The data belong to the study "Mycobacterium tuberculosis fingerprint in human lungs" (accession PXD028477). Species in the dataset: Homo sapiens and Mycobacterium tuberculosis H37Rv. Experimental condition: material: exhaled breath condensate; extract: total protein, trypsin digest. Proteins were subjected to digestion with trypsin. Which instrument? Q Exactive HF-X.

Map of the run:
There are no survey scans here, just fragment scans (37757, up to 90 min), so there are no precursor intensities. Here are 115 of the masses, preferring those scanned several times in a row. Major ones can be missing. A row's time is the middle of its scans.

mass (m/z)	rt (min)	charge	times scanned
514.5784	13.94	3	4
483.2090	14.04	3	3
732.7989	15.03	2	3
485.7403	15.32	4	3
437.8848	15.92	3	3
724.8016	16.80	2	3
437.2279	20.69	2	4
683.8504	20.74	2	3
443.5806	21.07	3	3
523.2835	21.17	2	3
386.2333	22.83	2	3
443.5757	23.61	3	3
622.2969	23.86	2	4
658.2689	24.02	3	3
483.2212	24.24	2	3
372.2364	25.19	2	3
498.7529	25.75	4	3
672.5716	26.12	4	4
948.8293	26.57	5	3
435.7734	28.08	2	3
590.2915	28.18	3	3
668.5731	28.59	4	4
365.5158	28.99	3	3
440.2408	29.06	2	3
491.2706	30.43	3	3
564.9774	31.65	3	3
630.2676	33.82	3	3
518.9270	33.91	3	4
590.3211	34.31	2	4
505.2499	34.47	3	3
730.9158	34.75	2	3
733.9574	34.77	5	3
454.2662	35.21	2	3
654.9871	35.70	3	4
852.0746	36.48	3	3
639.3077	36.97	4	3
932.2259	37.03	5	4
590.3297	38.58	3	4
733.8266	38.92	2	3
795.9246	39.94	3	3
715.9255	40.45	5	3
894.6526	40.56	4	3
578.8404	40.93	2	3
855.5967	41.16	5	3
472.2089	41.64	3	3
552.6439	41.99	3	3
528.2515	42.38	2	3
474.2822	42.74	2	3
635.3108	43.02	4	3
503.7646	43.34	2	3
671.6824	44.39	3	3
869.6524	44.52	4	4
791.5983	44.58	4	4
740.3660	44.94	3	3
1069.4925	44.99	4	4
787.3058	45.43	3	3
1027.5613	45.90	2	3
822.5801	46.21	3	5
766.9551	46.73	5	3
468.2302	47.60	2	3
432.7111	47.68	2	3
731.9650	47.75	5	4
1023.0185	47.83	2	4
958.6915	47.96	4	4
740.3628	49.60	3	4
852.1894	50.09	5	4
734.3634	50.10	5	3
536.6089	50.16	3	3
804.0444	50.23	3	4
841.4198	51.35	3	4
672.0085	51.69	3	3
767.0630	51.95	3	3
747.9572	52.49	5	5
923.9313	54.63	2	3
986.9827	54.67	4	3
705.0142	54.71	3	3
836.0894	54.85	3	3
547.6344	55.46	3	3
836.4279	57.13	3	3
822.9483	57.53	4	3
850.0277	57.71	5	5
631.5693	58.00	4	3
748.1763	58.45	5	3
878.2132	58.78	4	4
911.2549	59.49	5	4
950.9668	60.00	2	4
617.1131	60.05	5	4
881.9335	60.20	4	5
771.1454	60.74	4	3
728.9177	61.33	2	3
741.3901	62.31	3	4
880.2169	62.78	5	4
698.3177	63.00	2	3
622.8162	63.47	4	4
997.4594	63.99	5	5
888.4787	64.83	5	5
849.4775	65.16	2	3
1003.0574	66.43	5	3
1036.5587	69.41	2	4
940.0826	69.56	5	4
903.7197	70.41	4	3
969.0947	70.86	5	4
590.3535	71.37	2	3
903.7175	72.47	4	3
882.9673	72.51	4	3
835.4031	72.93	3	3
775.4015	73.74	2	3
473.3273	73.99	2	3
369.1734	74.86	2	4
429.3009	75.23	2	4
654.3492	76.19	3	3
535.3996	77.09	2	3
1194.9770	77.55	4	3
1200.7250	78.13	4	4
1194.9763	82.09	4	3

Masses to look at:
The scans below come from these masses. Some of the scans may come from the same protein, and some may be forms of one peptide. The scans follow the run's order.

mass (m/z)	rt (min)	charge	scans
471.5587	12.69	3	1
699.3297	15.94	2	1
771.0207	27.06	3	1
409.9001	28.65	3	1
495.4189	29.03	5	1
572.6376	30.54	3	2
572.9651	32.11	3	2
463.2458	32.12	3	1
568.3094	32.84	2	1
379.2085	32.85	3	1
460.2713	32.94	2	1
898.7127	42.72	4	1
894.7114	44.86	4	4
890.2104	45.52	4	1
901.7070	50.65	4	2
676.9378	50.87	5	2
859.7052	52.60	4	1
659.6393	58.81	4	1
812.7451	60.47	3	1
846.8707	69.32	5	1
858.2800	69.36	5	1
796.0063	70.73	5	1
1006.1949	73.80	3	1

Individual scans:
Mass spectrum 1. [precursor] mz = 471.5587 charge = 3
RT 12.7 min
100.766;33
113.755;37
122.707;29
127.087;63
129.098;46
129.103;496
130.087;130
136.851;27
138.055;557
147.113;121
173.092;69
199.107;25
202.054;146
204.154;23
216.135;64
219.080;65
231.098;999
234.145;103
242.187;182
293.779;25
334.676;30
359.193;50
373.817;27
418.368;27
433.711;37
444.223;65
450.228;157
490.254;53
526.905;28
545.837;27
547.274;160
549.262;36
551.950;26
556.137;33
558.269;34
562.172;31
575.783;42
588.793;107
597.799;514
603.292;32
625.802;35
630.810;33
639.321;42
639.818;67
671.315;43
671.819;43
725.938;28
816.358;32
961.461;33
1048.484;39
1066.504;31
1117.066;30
Peptide call: AM(ox)TNLRQC(cam)STSK
Match confidence: almost certain
Marked peaks:
ion	m/z
y10++	597.799
y1-H2O	129.103
y9++	547.274
prec-CH4SO+++	450.228
y1-NH3	130.087
y1	147.113
y10-H2O++	588.793
y2	234.145
y11-CH4SO++ 13C	639.818
b2	219.080
y2-H2O	216.135
y8++	490.254
y11++ 13C	671.819
y11++	671.315
y11-CH4SO++	639.321
y7++	433.711

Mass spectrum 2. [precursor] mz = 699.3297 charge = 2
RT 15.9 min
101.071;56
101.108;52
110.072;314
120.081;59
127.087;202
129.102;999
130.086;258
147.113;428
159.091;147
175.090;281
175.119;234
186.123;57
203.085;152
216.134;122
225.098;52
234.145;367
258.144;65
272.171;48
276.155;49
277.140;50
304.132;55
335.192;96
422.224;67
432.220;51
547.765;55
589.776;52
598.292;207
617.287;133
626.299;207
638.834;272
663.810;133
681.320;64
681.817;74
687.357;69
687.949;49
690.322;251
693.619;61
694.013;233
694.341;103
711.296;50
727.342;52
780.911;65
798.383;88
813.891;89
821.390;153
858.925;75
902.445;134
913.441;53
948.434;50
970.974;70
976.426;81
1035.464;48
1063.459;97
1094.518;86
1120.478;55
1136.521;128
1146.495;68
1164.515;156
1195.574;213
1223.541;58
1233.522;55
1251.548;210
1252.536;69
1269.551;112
Compared with scan 1, this peptide measures about 15.01 Da lighter. Recurring here: that scan's y1 and y2. Shifted by that mass, divided by the ion's charge: scan 1's y11++ to 663.810.
Peptide call: AMTNLRQ(deam)C(cam)STSK
Match confidence: almost certain
Marked peaks:
ion	m/z
y1-H2O	129.102
y1	147.113
y2	234.145
a2	175.090
y1-NH3	130.086
prec-H2O++	690.322
y10	1195.574
b11	1251.548
y10++	598.292
b10	1164.515
b2	203.085
y11++	663.810
a10	1136.521
y2-H2O	216.134
b9	1063.459
y3	335.192
b7-H2O	798.383
y9	1094.518
b8	976.426
b6	687.357
b10-H2O	1146.495
y4	422.224
a11	1223.541
y9++	547.765
b11-H2O	1233.522
b3	304.132
immonium K	101.108
y10-NH3++	589.776
a8	948.434
y6	711.296
a9	1035.464

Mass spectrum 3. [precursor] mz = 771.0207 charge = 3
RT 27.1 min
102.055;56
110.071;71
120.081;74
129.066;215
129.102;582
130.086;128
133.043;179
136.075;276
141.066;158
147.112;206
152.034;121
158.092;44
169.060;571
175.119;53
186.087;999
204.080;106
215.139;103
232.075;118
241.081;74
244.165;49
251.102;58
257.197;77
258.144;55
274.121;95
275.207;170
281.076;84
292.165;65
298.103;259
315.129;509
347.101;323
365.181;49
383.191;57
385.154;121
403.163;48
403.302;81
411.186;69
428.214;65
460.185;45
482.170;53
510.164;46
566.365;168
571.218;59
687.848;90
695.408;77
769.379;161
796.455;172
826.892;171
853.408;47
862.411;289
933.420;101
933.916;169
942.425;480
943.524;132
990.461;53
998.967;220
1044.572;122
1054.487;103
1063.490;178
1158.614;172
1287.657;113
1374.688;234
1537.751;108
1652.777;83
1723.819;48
Peptide call: GQELC(cam)ADYSENTFTEYKKK
Match confidence: almost certain
Marked peaks:
ion	m/z
b2	186.087
y1-H2O	129.102
b2-NH3	169.060
b3	315.129
y15++	942.425
int C(cam)AD	347.101
y14++	862.411
immonium Y	136.075
b3-NH3	298.103
y11	1374.688
y16++	998.967
y1	147.112
immonium C(cam)	133.043
y17++	1063.490
y9	1158.614
y6	796.455
y13++	826.892
y2	275.207
y15-NH3++	933.916
y4	566.365
y12++	769.379
y7	943.524
y1-NH3	130.086
y8	1044.572
int ELC(cam)-H2O	385.154
int C(cam)A	232.075
y10	1287.657
y12	1537.751
int C(cam)A-CO	204.080
y17-H2O++	1054.487
y15-H2O++	933.420
int LC(cam)	274.121
y11++	687.848
y13	1652.777
y3	403.302
y2-H2O	257.197
y5	695.408
immonium F	120.081
b4-NH3	411.186
int YK	292.165
b4	428.214
b5-NH3	571.218
int YS	251.102
immonium E	102.055
y16-NH3++	990.461
y14	1723.819
int ELC(cam)	403.163
y14-H2O++	853.408
int C(cam)ADY	510.164
int LC(cam)AD	460.185
a2	158.092

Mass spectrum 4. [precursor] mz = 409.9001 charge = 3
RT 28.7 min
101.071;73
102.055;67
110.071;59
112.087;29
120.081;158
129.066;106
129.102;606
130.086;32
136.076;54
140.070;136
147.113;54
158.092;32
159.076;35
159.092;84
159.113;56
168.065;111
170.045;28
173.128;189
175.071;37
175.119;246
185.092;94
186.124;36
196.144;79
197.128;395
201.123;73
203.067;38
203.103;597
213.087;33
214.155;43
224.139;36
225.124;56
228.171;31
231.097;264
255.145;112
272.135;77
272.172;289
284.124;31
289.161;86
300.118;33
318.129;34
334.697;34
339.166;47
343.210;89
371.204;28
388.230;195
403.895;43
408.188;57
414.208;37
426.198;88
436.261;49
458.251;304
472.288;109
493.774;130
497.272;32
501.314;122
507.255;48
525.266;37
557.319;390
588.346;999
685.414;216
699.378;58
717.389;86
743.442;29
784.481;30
Peptide call: QIDSVKVWPR
Match confidence: almost certain
Marked peaks:
ion	m/z
y4	557.319
y3	458.251
y2	272.172
y1	175.119
y5	685.414
y8++	493.774
y2-NH3	255.145
y5++	343.210
b4-H2O	426.198
immonium W	159.092
a1	101.071
b2-NH3	225.124
y7++	436.261
b3-H2O	339.166
prec-H2O+++	403.895
a2	214.155
b5-H2O	525.266
b2-H2O	224.139
y5-NH3++	334.697
y1-NH3	158.092
y6	784.481
immonium R-NH3	112.087

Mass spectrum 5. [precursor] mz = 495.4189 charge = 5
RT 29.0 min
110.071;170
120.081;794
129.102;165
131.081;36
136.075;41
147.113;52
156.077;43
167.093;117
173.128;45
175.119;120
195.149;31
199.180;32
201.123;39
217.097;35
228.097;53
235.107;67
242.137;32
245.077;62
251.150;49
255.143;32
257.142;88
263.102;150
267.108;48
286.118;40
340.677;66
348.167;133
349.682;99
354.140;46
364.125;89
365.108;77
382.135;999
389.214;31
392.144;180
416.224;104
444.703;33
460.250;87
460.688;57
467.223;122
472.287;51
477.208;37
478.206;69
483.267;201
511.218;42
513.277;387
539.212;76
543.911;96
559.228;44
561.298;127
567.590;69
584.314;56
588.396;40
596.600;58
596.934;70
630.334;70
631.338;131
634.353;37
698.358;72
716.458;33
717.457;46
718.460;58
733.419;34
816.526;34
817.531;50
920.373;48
Peptide call: unidentified

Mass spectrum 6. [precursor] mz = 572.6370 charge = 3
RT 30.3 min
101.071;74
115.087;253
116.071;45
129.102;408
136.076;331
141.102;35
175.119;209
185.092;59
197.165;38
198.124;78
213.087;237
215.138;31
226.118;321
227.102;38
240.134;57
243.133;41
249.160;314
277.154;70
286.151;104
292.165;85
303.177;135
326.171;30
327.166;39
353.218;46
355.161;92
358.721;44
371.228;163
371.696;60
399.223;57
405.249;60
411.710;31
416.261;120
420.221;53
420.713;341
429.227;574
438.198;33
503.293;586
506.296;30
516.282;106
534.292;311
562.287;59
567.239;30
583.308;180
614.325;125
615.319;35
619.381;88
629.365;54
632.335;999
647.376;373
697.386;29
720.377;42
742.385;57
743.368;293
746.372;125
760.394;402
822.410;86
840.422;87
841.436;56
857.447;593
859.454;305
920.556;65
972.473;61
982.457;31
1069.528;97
Peptide call: LYKELPDPQESIQR
Match confidence: almost certain
Marked peaks:
ion	m/z
y5	632.335
y7	857.447
y4	503.293
y7++	429.227
y6	760.394
b5	647.376
y7-NH3++	420.713
immonium Y	136.076
int PQ	226.118
a2	249.160
b4	534.292
b7	859.454
y6-NH3	743.368
int PD	213.087
y1	175.119
int KEL	371.228
y2	303.177
y5-H2O	614.325
y3	416.261
b4-H2O	516.282
y2-NH3	286.151
y9	1069.528
int PQE	355.161
a5	619.381
y7-NH3	840.422
int YK	292.165
int PQ-CO	198.124
immonium Q	101.071
b2	277.154
y8	972.473
b3	405.249
y6-H2O++	371.696
int PD-CO	185.092
y6-H2O	742.385
b5-H2O	629.365
y7-H2O++	420.221
int KEL-H2O	353.218
y12++	720.377
int EL	243.133
int PDPQ	438.198
int EL-CO	215.138
int LPD	326.171
int PDPQE	567.239
a4	506.296

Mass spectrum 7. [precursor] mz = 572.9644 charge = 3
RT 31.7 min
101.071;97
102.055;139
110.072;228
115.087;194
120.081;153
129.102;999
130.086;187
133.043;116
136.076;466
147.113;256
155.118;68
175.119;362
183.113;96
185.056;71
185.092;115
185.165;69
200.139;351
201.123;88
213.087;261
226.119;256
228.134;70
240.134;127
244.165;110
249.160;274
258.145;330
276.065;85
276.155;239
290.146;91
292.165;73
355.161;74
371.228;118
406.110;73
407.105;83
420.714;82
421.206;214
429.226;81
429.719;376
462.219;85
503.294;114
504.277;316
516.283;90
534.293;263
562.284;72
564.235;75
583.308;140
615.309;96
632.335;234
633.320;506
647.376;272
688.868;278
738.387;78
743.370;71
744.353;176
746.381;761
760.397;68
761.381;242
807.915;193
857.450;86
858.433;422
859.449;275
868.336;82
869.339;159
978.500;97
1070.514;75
Against scan 6, this peptide measures about 0.98 Da heavier. Shared peaks include that scan's b4, b5, b7 and y1. Shifted by that mass, divided by the ion's charge: scan 6's y4 to 504.277, y5 to 633.320, y6 to 761.381, y7 to 858.433, y7++ to 429.719.
Peptide call: LYKELPDPQESIQ(deam)R
Match confidence: highly likely
Marked peaks:
ion	m/z
y5	633.320
immonium Y	136.076
y7	858.433
y7++	429.719
y1	175.119
y4	504.277
b7	859.449
a2	249.160
b5	647.376
b4	534.293
y6	761.381
y7-NH3++	421.206
y6-NH3	744.353
immonium E	102.055
int KEL	371.228
immonium Q	101.071
y5-H2O	615.309
b4-H2O	516.283
y7-H2O++	420.714
y9	1070.514
int PQE	355.161
y6-H2O	743.370

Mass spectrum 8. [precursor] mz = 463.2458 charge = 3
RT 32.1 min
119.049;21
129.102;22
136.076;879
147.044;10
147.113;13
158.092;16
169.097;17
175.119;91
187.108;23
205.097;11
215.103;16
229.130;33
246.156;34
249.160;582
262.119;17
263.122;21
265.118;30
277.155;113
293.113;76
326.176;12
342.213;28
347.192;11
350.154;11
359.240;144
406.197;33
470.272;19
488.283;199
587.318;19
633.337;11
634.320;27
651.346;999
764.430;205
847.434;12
Peptide call: VDPTKC(cam)NLLAEK
Match confidence: more likely than not
Marked peaks:
ion	m/z
a2	187.108
y1-H2O	129.102
y10++	587.318
b2	215.103
y1	147.113
y7	847.434
y3	347.192

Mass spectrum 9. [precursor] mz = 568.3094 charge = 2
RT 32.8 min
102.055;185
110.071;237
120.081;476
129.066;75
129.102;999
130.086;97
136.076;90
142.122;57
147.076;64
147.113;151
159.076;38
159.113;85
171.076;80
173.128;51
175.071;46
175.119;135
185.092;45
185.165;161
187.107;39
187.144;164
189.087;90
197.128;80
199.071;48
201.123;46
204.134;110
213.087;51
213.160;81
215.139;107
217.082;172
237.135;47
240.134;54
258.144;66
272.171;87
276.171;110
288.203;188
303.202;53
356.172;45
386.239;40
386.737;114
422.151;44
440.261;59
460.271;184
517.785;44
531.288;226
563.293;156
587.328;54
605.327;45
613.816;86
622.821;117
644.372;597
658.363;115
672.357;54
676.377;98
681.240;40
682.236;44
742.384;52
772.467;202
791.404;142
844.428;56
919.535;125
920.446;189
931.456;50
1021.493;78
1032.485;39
Peptide call: TDFKLNELR
Match confidence: almost certain
Marked peaks:
ion	m/z
y5	644.372
immonium F	120.081
y4	531.288
y6	772.467
y2	288.203
immonium E	102.055
y7++	460.271
b2	217.082
y1	175.119
y7	919.535
y6++	386.737
a2	189.087
b2-H2O	199.071
b5	605.327
y8++	517.785

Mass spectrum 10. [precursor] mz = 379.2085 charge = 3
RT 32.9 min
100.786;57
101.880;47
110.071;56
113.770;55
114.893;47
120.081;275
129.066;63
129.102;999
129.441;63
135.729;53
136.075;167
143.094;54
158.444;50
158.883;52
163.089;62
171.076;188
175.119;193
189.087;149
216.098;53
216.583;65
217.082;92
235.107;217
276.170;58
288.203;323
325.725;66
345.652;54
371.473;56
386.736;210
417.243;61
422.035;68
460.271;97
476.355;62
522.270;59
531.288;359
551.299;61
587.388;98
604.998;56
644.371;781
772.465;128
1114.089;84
The same neutral mass as scan 9, at another charge and at about the same time. Shared peaks include that scan's b2, y1, y2, y4, y5, y6, y6++ and y7++.
Peptide call: TDFKLNELR
Match confidence: almost certain
Marked peaks:
ion	m/z
y5	644.371
y4	531.288
y2	288.203
immonium F	120.081
y6++	386.736
y1	175.119
a2	189.087
y6	772.465
y7++	460.271
b2	217.082
y3	417.243
int FK	276.170

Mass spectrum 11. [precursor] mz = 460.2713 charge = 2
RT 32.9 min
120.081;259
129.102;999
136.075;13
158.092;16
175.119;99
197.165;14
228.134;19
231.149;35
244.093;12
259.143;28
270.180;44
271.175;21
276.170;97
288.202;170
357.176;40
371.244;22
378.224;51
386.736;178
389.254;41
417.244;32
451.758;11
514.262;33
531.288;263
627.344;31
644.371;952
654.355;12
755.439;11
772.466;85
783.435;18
Compared with scan 10, the neutral mass is about 216.08 Da lighter. The peaks in common include scan 10's y1, y2, y3, y4, y5, y6 and y6++.
Peptide call: FKLNELR
Match confidence: almost certain
Marked peaks:
ion	m/z
y5	644.371
y4	531.288
immonium F	120.081
y6++	386.736
y2	288.202
y1	175.119
b2	276.170
y6	772.466
y6-NH3++	378.224
b3	389.254
int LNE	357.176
y4-NH3	514.262
y3	417.244
y5-NH3	627.344
b2-NH3	259.143
b3-H2O	371.244
y2-NH3	271.175
int LN	228.134
y1-NH3	158.092
int NE	244.093
y6-NH3	755.439
prec-NH3++	451.758

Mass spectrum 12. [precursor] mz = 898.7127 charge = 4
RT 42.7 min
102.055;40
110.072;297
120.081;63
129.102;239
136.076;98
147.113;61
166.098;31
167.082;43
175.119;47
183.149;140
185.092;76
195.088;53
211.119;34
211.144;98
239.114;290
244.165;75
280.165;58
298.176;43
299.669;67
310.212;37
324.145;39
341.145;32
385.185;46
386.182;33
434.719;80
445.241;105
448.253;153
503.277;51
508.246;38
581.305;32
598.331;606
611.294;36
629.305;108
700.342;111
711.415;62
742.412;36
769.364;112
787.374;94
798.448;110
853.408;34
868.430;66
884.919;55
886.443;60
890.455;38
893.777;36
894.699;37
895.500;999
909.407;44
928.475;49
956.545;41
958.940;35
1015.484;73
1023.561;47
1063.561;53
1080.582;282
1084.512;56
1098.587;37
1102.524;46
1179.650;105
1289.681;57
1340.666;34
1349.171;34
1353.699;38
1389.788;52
Peptide call: HTFSGVASVESSSGEAFHVGKTPIVGQPSIP(ox)GGPVR
Match confidence: more likely than not
Marked peaks:
ion	m/z
y9	895.500
y6	598.331
immonium H	110.072
b2	239.114
y11	1080.582
y9++	448.253
int PI-CO	183.149
b8-H2O	769.364
b7	700.342
y8	798.448
b6	629.305
y12	1179.650
int PI	211.144
b8	787.374
b9-H2O++	434.719
int PS	185.092
b10	1015.484
y6++	299.669
b9-H2O	868.430
immonium F	120.081
y7	711.415
b9	886.443
int PSI-H2O	280.165
b11-H2O	1084.512
y11-NH3	1063.561
y14	1389.788
y10-H2O++	503.277
y10	1023.561
y1	175.119
b11	1102.524
b8-H2O++	385.185
b18++	909.407
int PSI	298.176
int PS-H2O	167.082
y19++	956.545
immonium E	102.055
y27++	1353.699
b10++	508.246
int PIV	310.212
b6-H2O	611.294
b19++	958.940
b27-NH3++	1340.666
b27++	1349.171
a2	211.119
b3	386.182
y6-NH3	581.305

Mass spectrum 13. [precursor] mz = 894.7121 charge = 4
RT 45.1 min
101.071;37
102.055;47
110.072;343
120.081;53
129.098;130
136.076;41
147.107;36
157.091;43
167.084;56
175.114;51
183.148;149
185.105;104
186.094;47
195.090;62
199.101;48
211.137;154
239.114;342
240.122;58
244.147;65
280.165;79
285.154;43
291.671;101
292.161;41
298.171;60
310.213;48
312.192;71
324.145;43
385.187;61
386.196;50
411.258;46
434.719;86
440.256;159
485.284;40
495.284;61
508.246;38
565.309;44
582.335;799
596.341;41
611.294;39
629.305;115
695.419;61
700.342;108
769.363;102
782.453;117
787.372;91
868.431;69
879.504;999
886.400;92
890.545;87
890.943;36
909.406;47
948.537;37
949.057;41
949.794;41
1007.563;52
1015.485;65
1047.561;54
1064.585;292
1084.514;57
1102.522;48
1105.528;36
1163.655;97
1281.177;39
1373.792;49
Peptide call: HTFSGVASVESSSGEAFHVGKTPIVGQPSIPGGPVR
Match confidence: highly likely
Marked peaks:
ion	m/z
y9	879.504
y6	582.335
immonium H	110.072
b2	239.114
y11	1064.585
y9++	440.256
y8	782.453
b6	629.305
b7	700.342
b8-H2O	769.363
y6++	291.671
y12	1163.655
b8	787.372
b9-H2O++	434.719
int TPI	312.192
b9-H2O	868.431
b10	1015.485
y7	695.419
b8-H2O++	385.187
y10-H2O++	495.284
b11-H2O	1084.514
y11-NH3	1047.561
immonium F	120.081
y10	1007.563
y14	1373.792
int PIV	310.213
b11	1102.522
immonium E	102.055
b18++	909.406
int TPIV	411.258
y6-NH3	565.309
int VGQ	285.154
y5	485.284
y26++	1281.177
b6-H2O	611.294
b10++	508.246
immonium Q	101.071
y19++	948.537

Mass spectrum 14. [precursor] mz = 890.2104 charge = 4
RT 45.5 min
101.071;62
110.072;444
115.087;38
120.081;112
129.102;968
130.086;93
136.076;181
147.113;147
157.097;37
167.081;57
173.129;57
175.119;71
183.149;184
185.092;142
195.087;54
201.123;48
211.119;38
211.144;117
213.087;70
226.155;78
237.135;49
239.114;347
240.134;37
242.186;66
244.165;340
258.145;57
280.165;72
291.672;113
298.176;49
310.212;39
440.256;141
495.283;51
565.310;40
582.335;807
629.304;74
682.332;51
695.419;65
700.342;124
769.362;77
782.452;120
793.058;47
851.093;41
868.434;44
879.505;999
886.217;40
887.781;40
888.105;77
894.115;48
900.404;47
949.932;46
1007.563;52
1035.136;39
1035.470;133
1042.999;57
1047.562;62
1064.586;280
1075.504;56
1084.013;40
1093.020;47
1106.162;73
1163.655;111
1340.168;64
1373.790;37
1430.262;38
Peptide call: HTFSGVAS(-h2o)VESSSGEAFHVGKTPIVGQPSIPGGPVR
Match confidence: less likely
Competing matches: HTFSGVASVESSS(-h2o)GEAFHVGKTPIVGQPSIPGGPVR, less likely; HTFSGVASVES(-h2o)SSGEAFHVGKTPIVGQPSIPGGPVR, less likely; HTFSGVASVESS(-h2o)SGEAFHVGKTPIVGQPSIPGGPVR, less likely
The doubt is over which residue is modified.
Marked peaks (best match):
ion	m/z
y9	879.505
int GV-CO	129.102
y6	582.335
immonium H	110.072
b2	239.114
y11	1064.586
int PI-CO	183.149
int PS	185.092
y9++	440.256
b7	700.342
y8	782.452
int PI	211.144
y6++	291.672
immonium F	120.081
y12	1163.655
b8	769.362
b6	629.304
int PSI-H2O	280.165
y1	175.119
y7	695.419
b27++	1340.168
y11-NH3	1047.562
immonium Q	101.071
int SI-CO	173.129
int PS-H2O	167.081
y10	1007.563
b7-H2O	682.332
y10-H2O++	495.283
int PSI	298.176
int HV	237.135
int SI	201.123
b22++	1093.020
b18++	900.404
b19++	949.932
b9	868.434
b26+++	851.093
b22-H2O++	1084.013
y6-NH3	565.310
int PIV	310.212
a2	211.119
y14	1373.790
int VAS(-h2o)	240.134
int GV	157.097

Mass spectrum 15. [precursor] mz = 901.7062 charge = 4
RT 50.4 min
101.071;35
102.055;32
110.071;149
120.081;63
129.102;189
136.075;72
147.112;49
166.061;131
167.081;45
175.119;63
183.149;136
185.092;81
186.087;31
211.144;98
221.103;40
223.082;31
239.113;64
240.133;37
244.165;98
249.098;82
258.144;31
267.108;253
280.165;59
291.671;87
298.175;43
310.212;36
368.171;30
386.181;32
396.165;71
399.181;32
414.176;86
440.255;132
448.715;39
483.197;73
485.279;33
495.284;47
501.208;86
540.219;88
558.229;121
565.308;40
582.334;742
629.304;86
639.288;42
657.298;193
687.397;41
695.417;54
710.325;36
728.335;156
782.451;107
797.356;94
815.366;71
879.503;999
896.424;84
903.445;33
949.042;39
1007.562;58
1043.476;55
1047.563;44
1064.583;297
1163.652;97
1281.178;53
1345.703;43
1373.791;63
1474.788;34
Relative to scan 13, this peptide measures about 27.98 Da heavier. Recurring here: scan 13's y8, y9, y9++, y10, y11, y12, y14 and y26++. Shifted by that mass: scan 13's b7 to 728.335, b8 to 815.366, b10 to 1043.476.
Peptide call: (fo)-HTFSGVASVESSSGEAFHVGKTPIVGQPSIPGGPVR
Match confidence: highly likely
Marked peaks:
ion	m/z
y9	879.503
y6	582.334
y11	1064.583
b2	267.108
b6	657.298
b7	728.335
immonium H	110.071
int PI-CO	183.149
y9++	440.255
b1	166.061
b5	558.229
y8	782.451
int PI	211.144
y12	1163.652
b8-H2O	797.356
b5-H2O	540.219
y6++	291.671
b3	414.176
b4	501.208
a6	629.304
b9-H2O	896.424
b2-H2O	249.098
int PS	185.092
b4-H2O	483.197
b8	815.366
b3-H2O	396.165
a2	239.113
y1	175.119
immonium F	120.081
y14	1373.791
int PSI-H2O	280.165
y10	1007.562
b10	1043.476
y7	695.417
y26++	1281.178
y10-H2O++	495.284
int PS-H2O	167.081
y11-NH3	1047.563
int PSI	298.175
y27++	1345.703
b6-H2O	639.288
y14++	687.397
y6-NH3	565.308
b9-H2O++	448.715
int VAS-H2O	240.133
b7-H2O	710.325
int PIV	310.212
immonium Q	101.071
y5	485.279
immonium E	102.055
b8-H2O++	399.181
a3	386.181
int GQ	186.087
int VAS	258.144

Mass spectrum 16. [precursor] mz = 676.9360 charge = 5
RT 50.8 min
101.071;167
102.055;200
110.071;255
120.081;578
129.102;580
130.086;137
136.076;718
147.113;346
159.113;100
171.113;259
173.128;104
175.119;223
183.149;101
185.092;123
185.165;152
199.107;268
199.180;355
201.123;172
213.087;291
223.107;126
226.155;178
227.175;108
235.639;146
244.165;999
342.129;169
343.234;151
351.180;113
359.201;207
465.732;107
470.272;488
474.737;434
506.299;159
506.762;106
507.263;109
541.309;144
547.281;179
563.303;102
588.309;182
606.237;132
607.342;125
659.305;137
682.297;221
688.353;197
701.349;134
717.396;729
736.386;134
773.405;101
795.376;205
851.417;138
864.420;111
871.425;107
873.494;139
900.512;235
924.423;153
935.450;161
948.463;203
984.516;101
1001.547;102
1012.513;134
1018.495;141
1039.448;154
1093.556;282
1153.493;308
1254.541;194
Peptide call: QFFKNWRDPDQTDGPGLSYLSSHIANVER selected as M+3
Match confidence: highly likely
Marked peaks:
ion	m/z
immonium Y	136.076
immonium F	120.081
immonium H	110.071
y1	175.119
immonium E	102.055
y12++	688.353
y5	588.309
a1	101.071
b6	851.417
b10-NH3++	659.305
y13-NH3++	736.386
y9	1012.513
y9++ 13C	507.263
y9++	506.762
y10++	563.303
y14++	773.405

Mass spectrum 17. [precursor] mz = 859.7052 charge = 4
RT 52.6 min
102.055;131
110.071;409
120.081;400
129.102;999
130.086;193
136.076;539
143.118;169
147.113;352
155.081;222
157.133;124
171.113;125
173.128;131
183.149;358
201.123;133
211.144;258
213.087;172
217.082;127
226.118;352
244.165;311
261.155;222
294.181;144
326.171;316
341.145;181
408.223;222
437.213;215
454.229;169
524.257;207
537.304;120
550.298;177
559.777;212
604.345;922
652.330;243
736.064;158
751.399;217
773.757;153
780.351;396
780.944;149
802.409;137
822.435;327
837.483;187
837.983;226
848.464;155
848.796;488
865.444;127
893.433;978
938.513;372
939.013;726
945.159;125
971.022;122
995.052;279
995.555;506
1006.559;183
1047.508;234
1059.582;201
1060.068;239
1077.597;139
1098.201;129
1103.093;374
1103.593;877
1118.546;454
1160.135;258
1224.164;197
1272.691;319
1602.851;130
Peptide call: AVEHLDDLPGALSELSDLHAHKLRVDPVNFK
Match confidence: almost certain
Marked peaks:
ion	m/z
y1-H2O	129.102
b8	893.433
y5	604.345
y19++ 13C	1103.593
y16++ 13C	939.013
y17++ 13C	995.555
b11	1118.546
immonium H	110.071
immonium F	120.081
b7	780.351
y19++	1103.093
y16++	938.513
int LP-CO	183.149
y1	147.113
int PGA	226.118
int DLP	326.171
y17++	995.052
int LP	211.144
b10	1047.508
y14++ 13C	837.983
y3	408.223
int PG	155.081
b4	437.213
b11++	559.777
b10++	524.257
y18++	1059.582
y1-NH3	130.086
y14++	837.483
b5	550.298
int DP	213.087
a2	143.118
y23+++	848.464
y13++	780.944
y2	294.181
int LS	201.123
immonium E	102.055
int LS-CO	173.128
a8	865.444
int SE	217.082
b2	171.113

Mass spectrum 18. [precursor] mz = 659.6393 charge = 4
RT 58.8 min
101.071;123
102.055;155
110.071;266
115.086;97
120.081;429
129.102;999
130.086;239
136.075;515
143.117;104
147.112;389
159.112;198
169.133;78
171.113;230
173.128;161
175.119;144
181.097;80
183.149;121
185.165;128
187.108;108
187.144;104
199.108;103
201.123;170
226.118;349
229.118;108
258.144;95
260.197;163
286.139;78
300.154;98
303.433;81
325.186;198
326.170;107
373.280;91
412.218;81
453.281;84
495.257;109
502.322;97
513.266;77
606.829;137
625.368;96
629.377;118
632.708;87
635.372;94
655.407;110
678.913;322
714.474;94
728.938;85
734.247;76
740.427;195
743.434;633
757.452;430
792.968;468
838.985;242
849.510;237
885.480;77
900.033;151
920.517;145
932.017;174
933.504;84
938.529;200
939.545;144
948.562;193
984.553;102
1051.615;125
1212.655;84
Peptide call: unknown

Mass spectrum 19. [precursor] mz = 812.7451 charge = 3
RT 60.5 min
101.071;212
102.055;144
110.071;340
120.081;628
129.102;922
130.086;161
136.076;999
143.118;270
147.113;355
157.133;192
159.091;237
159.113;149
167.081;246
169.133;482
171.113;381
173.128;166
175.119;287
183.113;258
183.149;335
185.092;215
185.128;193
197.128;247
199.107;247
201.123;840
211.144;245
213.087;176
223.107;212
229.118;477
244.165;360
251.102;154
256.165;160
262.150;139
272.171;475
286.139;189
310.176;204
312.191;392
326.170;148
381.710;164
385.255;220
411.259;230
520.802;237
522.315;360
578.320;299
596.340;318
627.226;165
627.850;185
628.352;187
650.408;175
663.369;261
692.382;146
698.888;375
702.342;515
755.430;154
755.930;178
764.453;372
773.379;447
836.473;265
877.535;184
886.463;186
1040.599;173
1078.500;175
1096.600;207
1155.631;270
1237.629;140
Peptide call: EVVADSVWVDVKDSC(cam)MGTLVVK
Match confidence: about even
Marked peaks:
ion	m/z
y1-H2O	129.102
a2	201.123
b2	229.118
y1	147.113
immonium W	159.091
b3-H2O	310.176
y3++	173.128
y1-NH3	130.086
a1	102.055
y11	1237.629

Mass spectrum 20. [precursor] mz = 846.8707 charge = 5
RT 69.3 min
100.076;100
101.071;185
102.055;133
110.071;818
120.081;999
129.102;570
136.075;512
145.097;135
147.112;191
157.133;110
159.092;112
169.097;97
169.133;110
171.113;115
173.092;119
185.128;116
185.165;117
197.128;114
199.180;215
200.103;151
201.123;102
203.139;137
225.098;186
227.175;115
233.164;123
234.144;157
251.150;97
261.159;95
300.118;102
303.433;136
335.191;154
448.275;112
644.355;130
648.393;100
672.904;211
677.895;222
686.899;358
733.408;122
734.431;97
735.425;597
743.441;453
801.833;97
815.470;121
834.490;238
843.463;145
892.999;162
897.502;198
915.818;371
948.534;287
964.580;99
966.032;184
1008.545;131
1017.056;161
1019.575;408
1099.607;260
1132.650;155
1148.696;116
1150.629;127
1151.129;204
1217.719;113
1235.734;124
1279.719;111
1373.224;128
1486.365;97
Peptide call: LLSHSLLVTLASHLPSDFTPAVHASLDKFLANVSTVLTSK
Match confidence: almost certain
Marked peaks:
ion	m/z
immonium F	120.081
immonium H	110.071
y7	735.425
y1-H2O	129.102
b14++	743.441
y10	1019.575
y26+++	915.818
b13++	686.899
y9	948.534
y21++	1099.607
y8	834.490
b13-H2O++	677.895
a2	199.180
b22++ 13C	1151.129
y17++	897.502
y1	147.112
int SH	225.098
y18++	966.032
b17++	892.999
b19++	1017.056
y2	234.144
y11	1132.650
y3	335.191
prec-NH3^5	843.463
y18+++	644.355
y26++	1373.224
b22++	1150.629
b12	1235.734
int FL-CO	233.164
y21+++	733.408
b11	1148.696
int LA	185.128
int AV	171.113
b2	227.175
b12-H2O	1217.719
y3-H2O++	159.092
y4	448.275
y12	1279.719
int LA-CO	157.133
int LS	201.123
int PSD	300.118
y6	648.393
b9	964.580
int HL	251.150
b14-H2O++	734.431
int PA	169.097
int FL	261.159

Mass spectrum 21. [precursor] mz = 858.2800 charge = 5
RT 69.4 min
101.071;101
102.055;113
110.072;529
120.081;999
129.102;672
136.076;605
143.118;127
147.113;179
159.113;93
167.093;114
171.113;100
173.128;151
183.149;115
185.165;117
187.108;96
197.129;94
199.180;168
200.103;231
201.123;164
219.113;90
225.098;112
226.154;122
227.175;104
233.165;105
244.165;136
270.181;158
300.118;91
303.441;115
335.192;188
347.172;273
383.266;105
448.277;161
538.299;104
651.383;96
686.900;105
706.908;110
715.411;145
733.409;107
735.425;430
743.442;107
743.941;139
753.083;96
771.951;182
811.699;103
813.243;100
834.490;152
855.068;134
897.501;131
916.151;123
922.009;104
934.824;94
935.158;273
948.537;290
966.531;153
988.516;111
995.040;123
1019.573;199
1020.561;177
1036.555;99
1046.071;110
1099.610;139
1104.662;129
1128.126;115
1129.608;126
Peptide call: LLSHSLLVTLASH(cam)LPSDFTPAVHASLDKFLANVSTVLTSK
Match confidence: less likely
Marked peaks:
ion	m/z
immonium F	120.081
y1-H2O	129.102
immonium H	110.072
y7	735.425
y9	948.537
y10	1019.573
y3	335.192
b14++	771.951
y1	147.113
a2	199.180
int LS	201.123
y4	448.277
y8	834.490
int LS-CO	173.128
b13++	715.411
y21++	1099.610
y17++	897.501
int AV-CO	143.118
b21++	1129.608
b18++	995.040
int SH	225.098
y21+++	733.409
b2	227.175
b5	538.299
int AV	171.113
b19-H2O++	1036.555
int VS	187.108
b6	651.383
int VS-CO	159.113
int PSD	300.118

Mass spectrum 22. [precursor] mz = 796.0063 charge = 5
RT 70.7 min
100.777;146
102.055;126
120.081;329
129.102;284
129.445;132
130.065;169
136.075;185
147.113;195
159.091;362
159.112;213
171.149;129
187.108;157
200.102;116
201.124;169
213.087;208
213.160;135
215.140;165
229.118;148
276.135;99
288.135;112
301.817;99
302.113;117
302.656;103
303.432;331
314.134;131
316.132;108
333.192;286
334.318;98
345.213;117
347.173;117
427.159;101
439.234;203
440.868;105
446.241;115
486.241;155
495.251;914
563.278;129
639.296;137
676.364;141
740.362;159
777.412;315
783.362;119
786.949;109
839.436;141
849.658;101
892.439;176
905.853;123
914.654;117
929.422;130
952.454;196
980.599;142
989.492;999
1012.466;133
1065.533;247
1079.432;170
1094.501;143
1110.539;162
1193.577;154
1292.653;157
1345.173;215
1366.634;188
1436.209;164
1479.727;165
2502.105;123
Peptide call: KYFPETWIWDLVVVSSSGVHEVEVTVPDTITEWK
Match confidence: highly likely
Marked peaks:
ion	m/z
y8	989.492
y8++	495.251
immonium W	159.091
immonium F	120.081
y6	777.412
y2	333.192
y1-H2O	129.102
b8	1065.533
int VS-CO	159.112
int PD	213.087
b3	439.234
b7	952.454
y1	147.113
b10	1366.634
immonium Y	136.075
y7	892.439
int VT	201.124
int TI	215.140
b11	1479.727
b25-NH3++	1436.209
b11++	740.362
int VS	187.108
y8-H2O++	486.241
int DL	229.118
y5	676.364
b13++	839.436
int LV	213.160
int PDT	314.134
y4	563.278
immonium E	102.055
int WD	302.113
int TW	288.135

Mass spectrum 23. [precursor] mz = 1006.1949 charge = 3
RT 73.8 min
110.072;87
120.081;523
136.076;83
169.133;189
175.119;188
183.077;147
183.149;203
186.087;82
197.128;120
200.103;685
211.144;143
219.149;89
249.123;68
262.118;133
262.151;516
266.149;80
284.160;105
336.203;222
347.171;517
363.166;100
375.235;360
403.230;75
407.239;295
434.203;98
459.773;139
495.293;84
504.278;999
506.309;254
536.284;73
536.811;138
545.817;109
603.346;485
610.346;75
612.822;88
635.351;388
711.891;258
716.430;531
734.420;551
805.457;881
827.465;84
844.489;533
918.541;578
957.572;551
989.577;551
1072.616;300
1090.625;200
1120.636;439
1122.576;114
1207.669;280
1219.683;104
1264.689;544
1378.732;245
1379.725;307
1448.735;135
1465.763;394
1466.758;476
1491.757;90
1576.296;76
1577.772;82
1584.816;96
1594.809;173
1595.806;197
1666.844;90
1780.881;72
Peptide call: VVHAVEVALATFNAESNGSYLQLVEISR
Match confidence: almost certain
Marked peaks:
ion	m/z
y4	504.278
b8	805.457
b9	918.541
y8	957.572
b10	989.577
b7	734.420
y11	1264.689
y7	844.489
y6	716.430
immonium F	120.081
y2	262.151
y5	603.346
y13 13C	1466.758
y9	1120.636
y13	1465.763
b6	635.351
y3	375.235
y12 13C	1379.725
b11-H2O	1072.616
b4	407.239
y10	1207.669
b14++	711.891
b5	506.309
y12	1378.732
b3	336.203
b11	1090.625
y14 13C	1595.806
y1	175.119
y14	1594.809
b9++	459.773
b11-H2O++	536.811
y13-NH3	1448.735
int FN	262.118
b11++	545.817
b12-H2O	1219.683
int TFN	363.166
int ATFN	434.203
immonium H	110.072
b10++	495.293
y7-NH3	827.465
immonium Y	136.076
y14-NH3	1577.772
int NA	186.087
b12-H2O++	610.346
b8++	403.230
int TF	249.123

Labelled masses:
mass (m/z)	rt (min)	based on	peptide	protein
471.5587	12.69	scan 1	AM(ox)TNLRQC(cam)STSK	-
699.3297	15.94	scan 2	AMTNLRQ(deam)C(cam)STSK	-
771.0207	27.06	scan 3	GQELC(cam)ADYSENTFTEYKKK	GC
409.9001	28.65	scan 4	QIDSVKVWPR	-
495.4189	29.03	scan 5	unknown	-
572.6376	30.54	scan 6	LYKELPDPQESIQR	-
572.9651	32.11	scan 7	LYKELPDPQESIQ(deam)R	-
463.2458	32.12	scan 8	VDPTKC(cam)NLLAEK (uncertain)	-
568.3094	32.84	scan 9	TDFKLNELR	-
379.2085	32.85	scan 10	TDFKLNELR	-
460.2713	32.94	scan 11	FKLNELR	-
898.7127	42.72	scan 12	HTFSGVASVESSSGEAFHVGKTPIVGQPSIP(ox)GGPVR (uncertain)	-
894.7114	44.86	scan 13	HTFSGVASVESSSGEAFHVGKTPIVGQPSIPGGPVR	-
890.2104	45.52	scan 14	HTFSGVAS(-h2o)VESSSGEAFHVGKTPIVGQPSIPGGPVR (only a guess)	-
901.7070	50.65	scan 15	(fo)-HTFSGVASVESSSGEAFHVGKTPIVGQPSIPGGPVR	-
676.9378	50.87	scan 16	QFFKNWRDPDQTDGPGLSYLSSHIANVER selected as M+3	-
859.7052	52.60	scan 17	AVEHLDDLPGALSELSDLHAHKLRVDPVNFK	-
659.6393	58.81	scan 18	unknown	-
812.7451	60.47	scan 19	EVVADSVWVDVKDSC(cam)MGTLVVK (uncertain)	-
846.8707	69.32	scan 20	LLSHSLLVTLASHLPSDFTPAVHASLDKFLANVSTVLTSK	-
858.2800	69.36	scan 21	LLSHSLLVTLASH(cam)LPSDFTPAVHASLDKFLANVSTVLTSK (only a guess)	-
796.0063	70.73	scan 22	KYFPETWIWDLVVVSSSGVHEVEVTVPDTITEWK	-
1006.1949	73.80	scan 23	VVHAVEVALATFNAESNGSYLQLVEISR	-